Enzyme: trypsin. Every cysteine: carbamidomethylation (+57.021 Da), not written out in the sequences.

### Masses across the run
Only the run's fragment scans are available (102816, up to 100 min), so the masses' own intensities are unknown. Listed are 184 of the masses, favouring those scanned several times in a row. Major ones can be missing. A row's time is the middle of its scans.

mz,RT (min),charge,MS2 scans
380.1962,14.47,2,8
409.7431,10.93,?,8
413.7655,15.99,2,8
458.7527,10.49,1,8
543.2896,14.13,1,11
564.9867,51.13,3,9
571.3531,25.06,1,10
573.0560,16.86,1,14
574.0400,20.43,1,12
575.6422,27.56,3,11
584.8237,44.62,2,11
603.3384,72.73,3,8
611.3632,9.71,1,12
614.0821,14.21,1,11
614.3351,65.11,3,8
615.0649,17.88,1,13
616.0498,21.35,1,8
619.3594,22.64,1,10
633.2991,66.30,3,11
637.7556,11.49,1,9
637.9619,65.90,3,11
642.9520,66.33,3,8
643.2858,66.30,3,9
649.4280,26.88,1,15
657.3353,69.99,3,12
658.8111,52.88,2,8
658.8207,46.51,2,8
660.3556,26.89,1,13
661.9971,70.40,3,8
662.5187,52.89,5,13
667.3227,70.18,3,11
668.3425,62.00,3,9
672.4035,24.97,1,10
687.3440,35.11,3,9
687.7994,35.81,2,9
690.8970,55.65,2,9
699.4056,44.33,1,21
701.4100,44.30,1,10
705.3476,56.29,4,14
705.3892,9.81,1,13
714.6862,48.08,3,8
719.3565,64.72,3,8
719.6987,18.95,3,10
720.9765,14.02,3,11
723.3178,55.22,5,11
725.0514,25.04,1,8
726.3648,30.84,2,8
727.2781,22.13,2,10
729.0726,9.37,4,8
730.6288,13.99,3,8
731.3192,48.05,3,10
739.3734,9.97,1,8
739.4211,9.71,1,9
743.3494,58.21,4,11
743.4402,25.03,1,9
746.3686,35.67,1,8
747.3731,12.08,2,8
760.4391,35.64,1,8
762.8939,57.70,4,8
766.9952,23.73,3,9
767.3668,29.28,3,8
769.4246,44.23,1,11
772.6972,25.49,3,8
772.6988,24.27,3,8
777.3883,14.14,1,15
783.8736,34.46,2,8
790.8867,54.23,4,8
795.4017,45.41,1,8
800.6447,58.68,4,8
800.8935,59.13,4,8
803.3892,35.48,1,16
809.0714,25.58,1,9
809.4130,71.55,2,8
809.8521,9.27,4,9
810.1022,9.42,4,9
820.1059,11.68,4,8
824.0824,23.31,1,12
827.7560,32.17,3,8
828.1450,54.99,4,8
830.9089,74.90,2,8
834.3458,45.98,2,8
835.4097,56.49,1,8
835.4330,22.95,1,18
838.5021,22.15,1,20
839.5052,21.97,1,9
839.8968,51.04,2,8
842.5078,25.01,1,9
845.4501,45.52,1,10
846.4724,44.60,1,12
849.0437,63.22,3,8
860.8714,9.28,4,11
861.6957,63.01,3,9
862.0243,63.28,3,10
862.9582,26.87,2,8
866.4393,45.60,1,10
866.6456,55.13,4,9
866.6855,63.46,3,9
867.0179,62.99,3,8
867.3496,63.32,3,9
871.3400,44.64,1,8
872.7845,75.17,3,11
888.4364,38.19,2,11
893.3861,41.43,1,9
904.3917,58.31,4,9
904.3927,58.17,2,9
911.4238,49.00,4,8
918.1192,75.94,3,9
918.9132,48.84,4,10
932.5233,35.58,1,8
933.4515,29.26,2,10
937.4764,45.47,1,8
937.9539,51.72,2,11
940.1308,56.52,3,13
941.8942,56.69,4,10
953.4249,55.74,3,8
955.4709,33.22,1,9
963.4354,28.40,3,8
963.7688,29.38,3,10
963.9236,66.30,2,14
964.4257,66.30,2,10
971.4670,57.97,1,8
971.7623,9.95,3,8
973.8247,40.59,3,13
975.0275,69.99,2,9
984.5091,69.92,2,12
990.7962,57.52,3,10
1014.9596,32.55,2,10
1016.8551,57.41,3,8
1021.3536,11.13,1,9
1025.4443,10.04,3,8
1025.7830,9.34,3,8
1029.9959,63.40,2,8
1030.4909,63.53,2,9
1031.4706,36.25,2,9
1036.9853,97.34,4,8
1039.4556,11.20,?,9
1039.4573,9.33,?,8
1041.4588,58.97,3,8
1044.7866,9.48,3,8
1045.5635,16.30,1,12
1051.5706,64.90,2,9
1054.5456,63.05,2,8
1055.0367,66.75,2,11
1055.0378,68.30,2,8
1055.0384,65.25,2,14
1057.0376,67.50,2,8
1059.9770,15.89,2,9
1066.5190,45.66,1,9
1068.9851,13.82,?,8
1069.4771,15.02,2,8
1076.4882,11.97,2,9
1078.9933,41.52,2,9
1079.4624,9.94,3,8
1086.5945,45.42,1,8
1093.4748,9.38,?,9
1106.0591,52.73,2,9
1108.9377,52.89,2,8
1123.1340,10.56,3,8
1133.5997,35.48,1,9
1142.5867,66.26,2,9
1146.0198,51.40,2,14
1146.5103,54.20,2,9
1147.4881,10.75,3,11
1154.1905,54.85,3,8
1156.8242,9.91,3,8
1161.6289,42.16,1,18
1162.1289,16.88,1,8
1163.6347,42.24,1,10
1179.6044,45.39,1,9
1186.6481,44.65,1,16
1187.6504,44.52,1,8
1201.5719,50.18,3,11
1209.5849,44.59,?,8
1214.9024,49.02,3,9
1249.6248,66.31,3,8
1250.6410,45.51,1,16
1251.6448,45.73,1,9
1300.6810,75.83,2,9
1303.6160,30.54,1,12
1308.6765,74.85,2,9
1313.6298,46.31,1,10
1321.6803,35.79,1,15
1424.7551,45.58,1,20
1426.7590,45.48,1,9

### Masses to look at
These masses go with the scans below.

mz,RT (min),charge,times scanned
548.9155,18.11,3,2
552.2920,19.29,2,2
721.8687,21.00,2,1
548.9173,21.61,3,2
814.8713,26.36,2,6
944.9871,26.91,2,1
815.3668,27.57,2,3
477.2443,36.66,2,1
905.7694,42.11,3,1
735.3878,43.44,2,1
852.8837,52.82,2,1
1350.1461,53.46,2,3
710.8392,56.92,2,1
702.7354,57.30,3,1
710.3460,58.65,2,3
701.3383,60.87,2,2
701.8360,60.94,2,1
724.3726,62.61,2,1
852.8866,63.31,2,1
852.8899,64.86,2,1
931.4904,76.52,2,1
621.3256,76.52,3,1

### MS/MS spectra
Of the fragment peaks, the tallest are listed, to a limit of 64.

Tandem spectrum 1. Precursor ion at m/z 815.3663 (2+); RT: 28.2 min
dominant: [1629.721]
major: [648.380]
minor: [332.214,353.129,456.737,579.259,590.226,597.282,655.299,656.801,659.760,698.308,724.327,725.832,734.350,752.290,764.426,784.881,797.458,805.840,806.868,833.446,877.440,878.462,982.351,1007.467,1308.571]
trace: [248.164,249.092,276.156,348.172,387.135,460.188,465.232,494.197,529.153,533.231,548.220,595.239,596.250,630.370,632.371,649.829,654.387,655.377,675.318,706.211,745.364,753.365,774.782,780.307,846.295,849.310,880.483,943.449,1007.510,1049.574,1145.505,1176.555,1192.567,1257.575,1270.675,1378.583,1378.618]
Top hit: YASDWEN[+0.9840]DPTFKR (prob. 0.85)
What each peak is: 597.282 (y9^2), 630.370 (y5-H2O), 648.380 (y5), 698.308 (y11^2), 752.290 (b6), 849.310 (b7-H2O), 982.351 (b8), 1007.467 (y8), 1176.555 (y9-NH3), 1308.571 (y10), 1378.583 (y11-NH3), 1629.721 (precursor)

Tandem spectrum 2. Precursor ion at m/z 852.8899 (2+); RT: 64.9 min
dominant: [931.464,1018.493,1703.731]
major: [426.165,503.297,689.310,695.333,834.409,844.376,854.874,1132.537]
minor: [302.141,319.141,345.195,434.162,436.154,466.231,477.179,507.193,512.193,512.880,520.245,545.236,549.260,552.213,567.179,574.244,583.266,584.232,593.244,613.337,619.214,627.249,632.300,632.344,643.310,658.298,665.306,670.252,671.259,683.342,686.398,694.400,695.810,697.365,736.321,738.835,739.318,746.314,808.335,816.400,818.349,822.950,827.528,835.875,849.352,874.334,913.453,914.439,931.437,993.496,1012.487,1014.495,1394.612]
Top hit: YFDFNSPW[+15.9949]ETLNR (prob. 0.75)
What each peak is: 426.165 (b3), 466.231 (y7^2), 503.297 (y4), 632.344 (y5), 643.310 (int. PW[+15.9949]ETL), 670.252 (b5-NH3), 689.310 (y11-NH3^2), 816.400 (y6-H2O), 834.409 (y6), 844.376 (precursor-NH3^2), 913.453 (y7-H2O), 914.439 (y7-NH3), 931.464 (y7), 1018.493 (y8), 1132.537 (y9), 1394.612 (y11)

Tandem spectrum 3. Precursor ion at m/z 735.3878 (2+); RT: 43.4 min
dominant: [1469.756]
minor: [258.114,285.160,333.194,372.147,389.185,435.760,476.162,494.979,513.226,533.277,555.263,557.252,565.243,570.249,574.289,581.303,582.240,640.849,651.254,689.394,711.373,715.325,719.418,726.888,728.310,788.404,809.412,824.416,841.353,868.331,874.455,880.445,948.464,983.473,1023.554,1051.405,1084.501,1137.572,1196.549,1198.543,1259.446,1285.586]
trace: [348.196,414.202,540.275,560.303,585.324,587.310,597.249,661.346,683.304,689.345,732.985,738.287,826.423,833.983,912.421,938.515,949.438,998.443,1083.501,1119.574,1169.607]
Top hit: KSSSGLTYIAEWK (prob. 0.99)
What each peak is: 285.160 (b3-H2O), 333.194 (y2), 533.277 (y4), 560.303 (b6), 661.346 (b7), 809.412 (y6), 824.416 (b8), 1023.554 (y8), 1119.574 (b11-H2O), 1137.572 (b11), 1469.756 (precursor)

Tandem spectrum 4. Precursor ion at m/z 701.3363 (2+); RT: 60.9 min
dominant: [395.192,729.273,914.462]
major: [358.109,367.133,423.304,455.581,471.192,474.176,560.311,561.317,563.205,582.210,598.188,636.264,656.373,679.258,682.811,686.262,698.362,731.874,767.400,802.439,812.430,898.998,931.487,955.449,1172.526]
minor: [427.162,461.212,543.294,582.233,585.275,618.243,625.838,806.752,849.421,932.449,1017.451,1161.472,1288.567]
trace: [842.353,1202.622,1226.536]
Top hit: LD[-18.0106]EMEELLTGNR (prob. 0.65); LDE[-18.0106]MEELLTGNR (prob. 0.15)
What each peak is (best match): 471.192 (b4), 543.294 (y5-NH3), 560.311 (y5), 582.233 (b5-H2O), 656.373 (y6-NH3), 729.273 (b6), 802.439 (y7), 842.353 (b7), 914.462 (y8-NH3), 931.487 (y8), 955.449 (b8), 1288.567 (y11)

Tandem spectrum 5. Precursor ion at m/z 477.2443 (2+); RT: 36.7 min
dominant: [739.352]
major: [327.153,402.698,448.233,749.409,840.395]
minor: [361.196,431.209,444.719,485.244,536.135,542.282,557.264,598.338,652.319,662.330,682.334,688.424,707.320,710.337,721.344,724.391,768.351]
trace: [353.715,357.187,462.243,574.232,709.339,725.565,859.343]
Top hit: LTSGFSWR (prob. 0.99)
What each peak is: 361.196 (y2), 431.209 (y3-NH3), 448.233 (y3), 652.319 (y5), 721.344 (y6-H2O), 739.352 (y6), 840.395 (y7)

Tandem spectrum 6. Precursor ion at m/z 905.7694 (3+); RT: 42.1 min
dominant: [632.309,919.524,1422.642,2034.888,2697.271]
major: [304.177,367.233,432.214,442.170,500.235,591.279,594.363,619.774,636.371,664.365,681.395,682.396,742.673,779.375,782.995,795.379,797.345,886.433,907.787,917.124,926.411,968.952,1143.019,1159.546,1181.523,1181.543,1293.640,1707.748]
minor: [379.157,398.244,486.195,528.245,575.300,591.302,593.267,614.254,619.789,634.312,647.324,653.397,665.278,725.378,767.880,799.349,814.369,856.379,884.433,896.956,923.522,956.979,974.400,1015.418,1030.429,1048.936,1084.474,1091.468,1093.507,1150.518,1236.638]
Top hit: LLGNPVSPSGAEGGGPSGPSAM[+15.9949]FGSGAGAGR (prob. 0.90)
What each peak is: 398.244 (b4), 575.300 (y7), 591.279 (y13^2), 594.363 (b6), 619.789 (y14^2), 632.309 (y8), 653.397 (a7), 664.365 (b7-NH3), 681.395 (b7), 779.375 (y9), 797.345 (y19^2), 884.433 (precursor-CH4SO^3), 926.411 (y10), 1084.474 (y12), 1150.518 (y27-H2O^2), 1159.546 (y27^2), 1181.543 (y13), 1236.638 (b14), 1293.640 (b15), 1422.642 (y16), 2034.888 (y24)

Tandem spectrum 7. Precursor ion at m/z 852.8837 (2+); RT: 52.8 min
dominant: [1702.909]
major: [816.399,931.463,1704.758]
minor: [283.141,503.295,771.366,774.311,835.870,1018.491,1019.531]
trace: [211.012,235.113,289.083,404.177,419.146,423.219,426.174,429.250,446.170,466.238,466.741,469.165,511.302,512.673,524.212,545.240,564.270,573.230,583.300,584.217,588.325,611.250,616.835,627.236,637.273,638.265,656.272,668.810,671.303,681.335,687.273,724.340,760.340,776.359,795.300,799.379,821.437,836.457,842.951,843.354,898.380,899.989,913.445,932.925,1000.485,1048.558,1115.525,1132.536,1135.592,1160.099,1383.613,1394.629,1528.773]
Top hit: YFDFNSPW[+15.9949]ETLNR (prob. 0.45); YFDFNSP[+15.9949]WETLNR (prob. 0.30)
What each peak is (best match): 283.141 (a2), 426.174 (b3), 466.238 (y7^2), 503.295 (y4), 524.212 (int. FDFN), 545.240 (a4), 573.230 (b4), 687.273 (b5), 771.366 (y12^2), 774.311 (b6), 816.399 (y6-H2O), 913.445 (y7-H2O), 931.463 (y7), 1000.485 (y8-H2O), 1018.491 (y8), 1115.525 (y9-NH3), 1132.536 (y9), 1394.629 (y11), 1704.758 (precursor)

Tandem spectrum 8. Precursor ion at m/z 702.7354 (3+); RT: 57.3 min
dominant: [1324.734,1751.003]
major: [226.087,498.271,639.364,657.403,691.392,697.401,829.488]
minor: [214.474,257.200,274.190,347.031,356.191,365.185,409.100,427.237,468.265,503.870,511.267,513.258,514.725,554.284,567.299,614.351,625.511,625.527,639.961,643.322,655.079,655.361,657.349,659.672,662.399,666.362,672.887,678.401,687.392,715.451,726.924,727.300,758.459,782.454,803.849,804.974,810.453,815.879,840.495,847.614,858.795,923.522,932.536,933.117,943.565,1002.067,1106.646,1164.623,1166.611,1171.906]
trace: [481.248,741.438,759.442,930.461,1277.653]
Top hit: NQLAAGVKPPGMIATGINVVR (prob. 0.99)
What each peak is: 274.190 (y2), 356.191 (b3), 427.237 (b4), 481.248 (b5-NH3), 498.271 (b5), 567.299 (int. PPGMIA), 614.351 (y12^2), 639.364 (b13^2), 657.403 (y6), 666.362 (b14-NH3^2), 726.924 (y14^2), 741.438 (y7-NH3), 758.459 (y7), 782.454 (b8), 804.974 (y16^2), 810.453 (b17^2), 829.488 (y8), 840.495 (y17^2), 923.522 (y19-H2O^2), 932.536 (y19^2), 1164.623 (b12), 1324.734 (y13), 1751.003 (y18)

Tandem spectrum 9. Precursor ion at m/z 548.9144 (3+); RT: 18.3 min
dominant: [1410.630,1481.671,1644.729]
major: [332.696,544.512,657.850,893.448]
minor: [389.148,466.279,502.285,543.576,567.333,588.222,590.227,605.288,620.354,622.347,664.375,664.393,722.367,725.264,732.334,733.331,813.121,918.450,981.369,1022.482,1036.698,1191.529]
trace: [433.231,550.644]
Top hit: unidentified

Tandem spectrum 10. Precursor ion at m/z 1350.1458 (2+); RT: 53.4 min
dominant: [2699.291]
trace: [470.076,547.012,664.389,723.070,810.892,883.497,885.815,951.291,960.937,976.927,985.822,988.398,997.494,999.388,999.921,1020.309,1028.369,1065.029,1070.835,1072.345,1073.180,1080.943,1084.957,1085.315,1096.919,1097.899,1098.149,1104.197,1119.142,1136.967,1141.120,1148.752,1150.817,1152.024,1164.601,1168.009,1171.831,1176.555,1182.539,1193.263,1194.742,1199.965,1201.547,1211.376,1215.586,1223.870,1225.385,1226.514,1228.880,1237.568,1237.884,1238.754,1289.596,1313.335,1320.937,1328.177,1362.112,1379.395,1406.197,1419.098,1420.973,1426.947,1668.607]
Top hit: LLGNPVSPSGAEGGGPSGPSAMFGSGAGAGR (prob. 0.55); TAGDRTFHANGSMGSLITSDYRWR (prob. 0.10)
What each peak is (best match): 2699.291 (precursor)

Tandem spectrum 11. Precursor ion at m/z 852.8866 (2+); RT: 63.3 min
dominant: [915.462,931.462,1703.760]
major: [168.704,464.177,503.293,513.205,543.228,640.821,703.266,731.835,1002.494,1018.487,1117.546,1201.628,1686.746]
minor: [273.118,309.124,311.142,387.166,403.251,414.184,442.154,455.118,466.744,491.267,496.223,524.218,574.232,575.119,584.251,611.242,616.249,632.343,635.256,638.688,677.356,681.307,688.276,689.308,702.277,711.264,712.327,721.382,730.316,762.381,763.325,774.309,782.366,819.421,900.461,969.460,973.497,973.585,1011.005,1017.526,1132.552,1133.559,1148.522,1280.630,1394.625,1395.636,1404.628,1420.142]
Top hit: YFDFNSPW[+15.9949]ETLNR (prob. 0.45); YFDFNSP[+15.9949]WETLNR (prob. 0.30)
What each peak is (best match): 311.142 (b2), 387.166 (int. SPW[+15.9949]), 464.177 (int. DFNS), 503.293 (y4), 632.343 (y5), 689.308 (y11-NH3^2), 774.309 (b6), 931.462 (y7), 1018.487 (y8), 1132.552 (y9), 1133.559 (y9+i), 1394.625 (y11), 1395.636 (y11+i)

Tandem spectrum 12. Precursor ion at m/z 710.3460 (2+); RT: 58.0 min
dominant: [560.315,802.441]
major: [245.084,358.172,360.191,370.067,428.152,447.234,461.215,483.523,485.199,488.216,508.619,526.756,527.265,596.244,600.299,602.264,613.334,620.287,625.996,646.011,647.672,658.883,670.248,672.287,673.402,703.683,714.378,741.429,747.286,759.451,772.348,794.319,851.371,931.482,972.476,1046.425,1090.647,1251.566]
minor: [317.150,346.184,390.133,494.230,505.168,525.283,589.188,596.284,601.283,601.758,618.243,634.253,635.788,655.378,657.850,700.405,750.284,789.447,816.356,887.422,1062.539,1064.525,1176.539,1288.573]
Top hit: LDEMEELLTGNR (prob. 0.99)
What each peak is: 346.184 (y3), 390.133 (int. EME), 447.234 (y4), 560.315 (y5), 596.284 (y10^2), 618.243 (b5), 673.402 (y6), 747.286 (b6), 802.441 (y7), 931.482 (y8), 1062.539 (y9), 1288.573 (y11-H2O)

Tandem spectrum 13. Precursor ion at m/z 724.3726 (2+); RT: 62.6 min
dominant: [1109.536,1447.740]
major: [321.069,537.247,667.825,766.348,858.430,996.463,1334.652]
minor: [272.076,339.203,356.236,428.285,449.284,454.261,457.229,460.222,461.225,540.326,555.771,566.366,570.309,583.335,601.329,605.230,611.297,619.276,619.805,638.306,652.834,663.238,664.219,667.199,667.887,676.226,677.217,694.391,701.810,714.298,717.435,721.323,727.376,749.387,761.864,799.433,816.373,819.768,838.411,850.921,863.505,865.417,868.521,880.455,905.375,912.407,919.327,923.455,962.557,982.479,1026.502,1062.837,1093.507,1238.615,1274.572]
Top hit: LPQLMVFDASGNR (prob. 0.99)
What each peak is: 339.203 (b3), 583.335 (b5), 619.276 (y6), 667.825 (y12^2), 766.348 (y7), 865.417 (y8), 996.463 (y9), 1109.536 (y10), 1334.652 (y12), 1447.740 (precursor)

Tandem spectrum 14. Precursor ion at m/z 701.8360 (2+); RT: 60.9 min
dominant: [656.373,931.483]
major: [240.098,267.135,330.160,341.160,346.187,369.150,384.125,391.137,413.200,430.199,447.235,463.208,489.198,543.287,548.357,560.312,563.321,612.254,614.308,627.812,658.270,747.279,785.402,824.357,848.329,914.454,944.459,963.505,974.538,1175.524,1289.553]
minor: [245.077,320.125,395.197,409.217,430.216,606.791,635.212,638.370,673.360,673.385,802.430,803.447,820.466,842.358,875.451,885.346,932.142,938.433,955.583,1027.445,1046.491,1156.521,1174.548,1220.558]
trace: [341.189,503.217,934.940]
Top hit: no reliable match

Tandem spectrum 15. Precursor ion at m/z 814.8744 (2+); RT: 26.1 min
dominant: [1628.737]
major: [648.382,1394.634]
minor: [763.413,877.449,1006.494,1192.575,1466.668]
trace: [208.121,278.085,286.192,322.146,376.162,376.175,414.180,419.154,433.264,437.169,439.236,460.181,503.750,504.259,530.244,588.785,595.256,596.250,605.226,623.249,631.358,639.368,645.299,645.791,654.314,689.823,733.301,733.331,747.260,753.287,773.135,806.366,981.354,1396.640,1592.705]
Compared with scan 1, this peptide measures about 0.98 Da lighter. The peaks in common include scan 1's y5. Moved by the same mass: that scan's b8 to 981.354, y8 to 1006.494.
Top hit: YASDWENDPTFKR (prob. 0.99)
What each peak is: 286.192 (y2-NH3), 322.146 (b3), 419.154 (b4-H2O), 433.264 (y3-NH3), 437.169 (b4), 439.236 (y7^2), 460.181 (int. ASDW), 503.750 (y8^2), 605.226 (b5-H2O), 623.249 (b5), 631.358 (y5-NH3), 645.299 (y10-H2O^2), 645.791 (y10-NH3^2), 648.382 (y5), 654.314 (y10^2), 733.331 (y12^2), 763.413 (y6), 806.366 (precursor-NH3^2), 877.449 (y7), 981.354 (b8), 1006.494 (y8), 1192.575 (y9), 1394.634 (y11), 1628.737 (precursor)

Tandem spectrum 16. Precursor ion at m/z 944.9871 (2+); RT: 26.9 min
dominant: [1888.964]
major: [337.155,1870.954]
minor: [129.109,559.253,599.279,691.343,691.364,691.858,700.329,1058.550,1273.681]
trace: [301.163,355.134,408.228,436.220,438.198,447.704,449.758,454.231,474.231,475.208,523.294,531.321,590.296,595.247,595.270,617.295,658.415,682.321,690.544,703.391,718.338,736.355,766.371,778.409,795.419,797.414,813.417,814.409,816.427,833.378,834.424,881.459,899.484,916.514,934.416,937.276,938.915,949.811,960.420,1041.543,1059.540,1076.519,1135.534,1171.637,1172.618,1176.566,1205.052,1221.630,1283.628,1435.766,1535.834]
Top hit: EPQVYTLPP[+15.9949]SRDELTK (prob. 0.15); EPQVYTLP[+15.9949]PSRDELTK (prob. 0.15)
What each peak is (best match): 337.155 (b3-H2O), 436.220 (b4-H2O), 454.231 (b4), 599.279 (b5-H2O), 617.295 (b5), 691.343 (b12-H2O^2), 700.329 (b6-H2O), 718.338 (b6), 813.417 (b7-H2O), 1058.550 (y9), 1171.637 (y10), 1888.964 (precursor)

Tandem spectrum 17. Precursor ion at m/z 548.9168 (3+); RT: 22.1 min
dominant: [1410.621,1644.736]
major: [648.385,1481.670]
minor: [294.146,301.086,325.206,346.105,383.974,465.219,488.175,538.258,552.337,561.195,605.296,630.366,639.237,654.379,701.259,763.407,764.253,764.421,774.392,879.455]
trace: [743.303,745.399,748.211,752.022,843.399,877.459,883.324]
Compared with scan 15, this peptide measures about 15.99 Da heavier. Shared peaks include that scan's y5, y6 and y7. Shifted by that mass: that scan's b5 to 639.237, y11 to 1410.621.
Top hit: YASDW[+15.9949]ENDPTFKR (prob. 0.70)
What each peak is: 294.146 (a3), 561.195 (int. DW[+15.9949]EN), 630.366 (y5-H2O), 639.237 (b5), 648.385 (y5), 745.399 (y6-H2O), 763.407 (y6), 877.459 (y7), 1410.621 (y11), 1481.670 (y12), 1644.736 (precursor)

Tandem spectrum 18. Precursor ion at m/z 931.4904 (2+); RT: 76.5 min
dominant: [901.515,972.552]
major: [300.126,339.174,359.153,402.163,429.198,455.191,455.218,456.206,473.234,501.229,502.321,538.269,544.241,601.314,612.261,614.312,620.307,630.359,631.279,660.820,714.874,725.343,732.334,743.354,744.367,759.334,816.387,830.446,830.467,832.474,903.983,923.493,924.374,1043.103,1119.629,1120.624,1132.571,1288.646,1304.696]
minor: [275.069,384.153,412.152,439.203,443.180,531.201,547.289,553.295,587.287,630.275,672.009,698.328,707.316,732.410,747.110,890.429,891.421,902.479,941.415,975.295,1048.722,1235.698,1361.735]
Top hit: SGAADVELFAAVTELAAAR (prob. 0.90)
What each peak is: 384.153 (b5-H2O), 402.163 (b5), 473.234 (a6), 501.229 (b6), 612.261 (b7-H2O), 630.275 (b7), 630.359 (y6), 725.343 (b8-H2O), 743.354 (b8), 830.467 (y8), 890.429 (b9), 901.515 (y9), 972.552 (y10), 1119.629 (y11), 1120.624 (y11+i), 1361.735 (y13)

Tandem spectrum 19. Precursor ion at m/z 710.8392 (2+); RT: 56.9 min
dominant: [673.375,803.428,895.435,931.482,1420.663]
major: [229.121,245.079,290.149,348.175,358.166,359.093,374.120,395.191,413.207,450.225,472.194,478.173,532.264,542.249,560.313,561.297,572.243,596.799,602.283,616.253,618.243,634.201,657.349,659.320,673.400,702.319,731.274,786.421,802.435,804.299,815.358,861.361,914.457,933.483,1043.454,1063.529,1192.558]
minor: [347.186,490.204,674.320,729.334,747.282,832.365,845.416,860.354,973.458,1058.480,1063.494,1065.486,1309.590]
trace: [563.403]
Relative to scan 12, the neutral mass is about 0.99 Da heavier. Shared peaks include that scan's b5 and b6. Shifted by that mass: that scan's y5 to 561.297, y7 to 803.428.
Top hit: LDEMEELLTGN[+0.9840]R (prob. 0.70); LDEMEELLTGNR at M+1 (prob. 0.20)
What each peak is (best match): 229.121 (b2), 290.149 (y2), 358.166 (b3), 532.264 (y9^2), 561.297 (y5), 618.243 (b5), 657.349 (y6-NH3), 702.319 (precursor-NH3^2), 747.282 (b6), 803.428 (y7), 860.354 (b7), 914.457 (y8-H2O), 973.458 (b8), 1063.494 (y9), 1192.558 (y10), 1420.663 (precursor)

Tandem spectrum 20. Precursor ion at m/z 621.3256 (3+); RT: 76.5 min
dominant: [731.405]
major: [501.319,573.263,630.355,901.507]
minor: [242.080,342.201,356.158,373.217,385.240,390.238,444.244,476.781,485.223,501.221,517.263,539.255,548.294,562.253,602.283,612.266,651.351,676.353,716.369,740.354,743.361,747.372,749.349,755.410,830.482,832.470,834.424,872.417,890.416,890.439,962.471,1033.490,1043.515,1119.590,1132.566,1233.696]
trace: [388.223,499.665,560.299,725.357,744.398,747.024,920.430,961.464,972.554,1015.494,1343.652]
The same neutral mass as scan 18, at another charge and at about the same time. The peaks in common include scan 18's b6, b8, b9, y6, y8, y9 and y10.
Top hit: SGAADVELFAAVTELAAAR (prob. 0.99)
What each peak is: 342.201 (int. VEL), 388.223 (y4), 501.221 (b6), 501.319 (y5), 612.266 (b7-H2O), 630.355 (y6), 725.357 (b8-H2O), 731.405 (y7), 743.361 (b8), 830.482 (y8), 872.417 (b9-H2O), 890.416 (b9), 901.507 (y9), 961.464 (b10), 972.554 (y10), 1343.652 (b14-H2O)

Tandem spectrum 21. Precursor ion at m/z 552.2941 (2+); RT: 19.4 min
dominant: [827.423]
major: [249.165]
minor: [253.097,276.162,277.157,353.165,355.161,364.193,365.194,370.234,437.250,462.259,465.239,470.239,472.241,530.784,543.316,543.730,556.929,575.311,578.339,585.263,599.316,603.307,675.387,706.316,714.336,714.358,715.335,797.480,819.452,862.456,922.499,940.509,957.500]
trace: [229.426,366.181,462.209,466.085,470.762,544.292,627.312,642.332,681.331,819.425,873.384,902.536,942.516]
Top hit: YLIN[+0.9840]HVSEK (prob. 0.98)
What each peak is: 277.157 (b2), 366.181 (int. IN[+0.9840]H), 462.259 (y4), 470.239 (b8-H2O^2), 470.762 (y8^2), 599.316 (y5), 642.332 (b5), 714.336 (y6), 827.423 (y7), 922.499 (y8-H2O), 940.509 (y8)

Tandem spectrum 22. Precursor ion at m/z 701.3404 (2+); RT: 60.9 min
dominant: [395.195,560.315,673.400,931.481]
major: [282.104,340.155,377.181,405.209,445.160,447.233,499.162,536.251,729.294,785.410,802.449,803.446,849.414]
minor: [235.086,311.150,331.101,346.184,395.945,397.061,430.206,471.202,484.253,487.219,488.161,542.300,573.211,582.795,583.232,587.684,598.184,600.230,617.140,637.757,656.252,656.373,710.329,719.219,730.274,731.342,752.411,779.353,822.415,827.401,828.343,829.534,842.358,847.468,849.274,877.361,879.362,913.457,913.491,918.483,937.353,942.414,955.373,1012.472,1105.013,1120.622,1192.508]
Against scan 12, this peptide measures about 18.01 Da lighter. Shared peaks include scan 12's y3, y4, y5, y6, y7 and y8. Shifted by that mass: that scan's b5 to 600.230.
Top hit: LD[-18.0106]EMEELLTGNR (prob. 0.70); LDE[-18.0106]MEELLTGNR (prob. 0.15)
What each peak is (best match): 340.155 (b3), 346.184 (y3), 430.206 (y4-NH3), 447.233 (y4), 542.300 (y5-H2O), 560.315 (y5), 600.230 (b5), 656.373 (y6-NH3), 673.400 (y6), 785.410 (y7-NH3), 802.449 (y7), 842.358 (b7), 913.457 (y8-H2O), 931.481 (y8)

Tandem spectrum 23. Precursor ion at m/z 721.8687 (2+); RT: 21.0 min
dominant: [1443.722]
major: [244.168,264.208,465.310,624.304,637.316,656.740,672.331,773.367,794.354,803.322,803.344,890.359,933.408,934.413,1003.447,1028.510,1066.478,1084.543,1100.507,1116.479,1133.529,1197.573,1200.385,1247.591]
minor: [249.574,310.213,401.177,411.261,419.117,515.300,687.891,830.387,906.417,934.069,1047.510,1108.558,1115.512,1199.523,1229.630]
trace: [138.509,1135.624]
Top hit: VPISICEERDPK (prob. 0.99)
What each peak is: 244.168 (y2), 310.213 (b3), 401.177 (int. ERD), 411.261 (int. PISI), 515.300 (y4), 672.331 (y11^2), 773.367 (y6), 933.408 (y7), 1084.543 (b9), 1115.512 (y9-H2O), 1116.479 (y9-NH3), 1133.529 (y9)

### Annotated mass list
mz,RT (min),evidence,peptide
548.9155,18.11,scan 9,unknown
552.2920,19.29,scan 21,YLIN[+0.9840]HVSEK
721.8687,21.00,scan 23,VPISICEERDPK
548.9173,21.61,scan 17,YASDW[+15.9949]ENDPTFKR (uncertain)
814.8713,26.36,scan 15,YASDWENDPTFKR
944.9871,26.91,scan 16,EPQVYTLPP[+15.9949]SRDELTK (only a guess)
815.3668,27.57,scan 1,YASDWEN[+0.9840]DPTFKR
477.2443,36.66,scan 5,LTSGFSWR
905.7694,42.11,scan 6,LLGNPVSPSGAEGGGPSGPSAM[+15.9949]FGSGAGAGR
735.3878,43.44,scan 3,KSSSGLTYIAEWK
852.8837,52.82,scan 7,YFDFNSPW[+15.9949]ETLNR (only a guess)
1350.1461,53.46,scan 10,LLGNPVSPSGAEGGGPSGPSAMFGSGAGAGR (uncertain)
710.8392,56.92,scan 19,LDEMEELLTGN[+0.9840]R (uncertain)
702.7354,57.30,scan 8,NQLAAGVKPPGMIATGINVVR
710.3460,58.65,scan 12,LDEMEELLTGNR
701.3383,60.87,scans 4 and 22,LD[-18.0106]EMEELLTGNR (site uncertain)
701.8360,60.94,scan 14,unknown
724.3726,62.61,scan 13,LPQLMVFDASGNR
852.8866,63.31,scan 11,YFDFNSPW[+15.9949]ETLNR (only a guess)
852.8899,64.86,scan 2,YFDFNSPW[+15.9949]ETLNR (uncertain)
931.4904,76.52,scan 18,SGAADVELFAAVTELAAAR
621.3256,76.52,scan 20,SGAADVELFAAVTELAAAR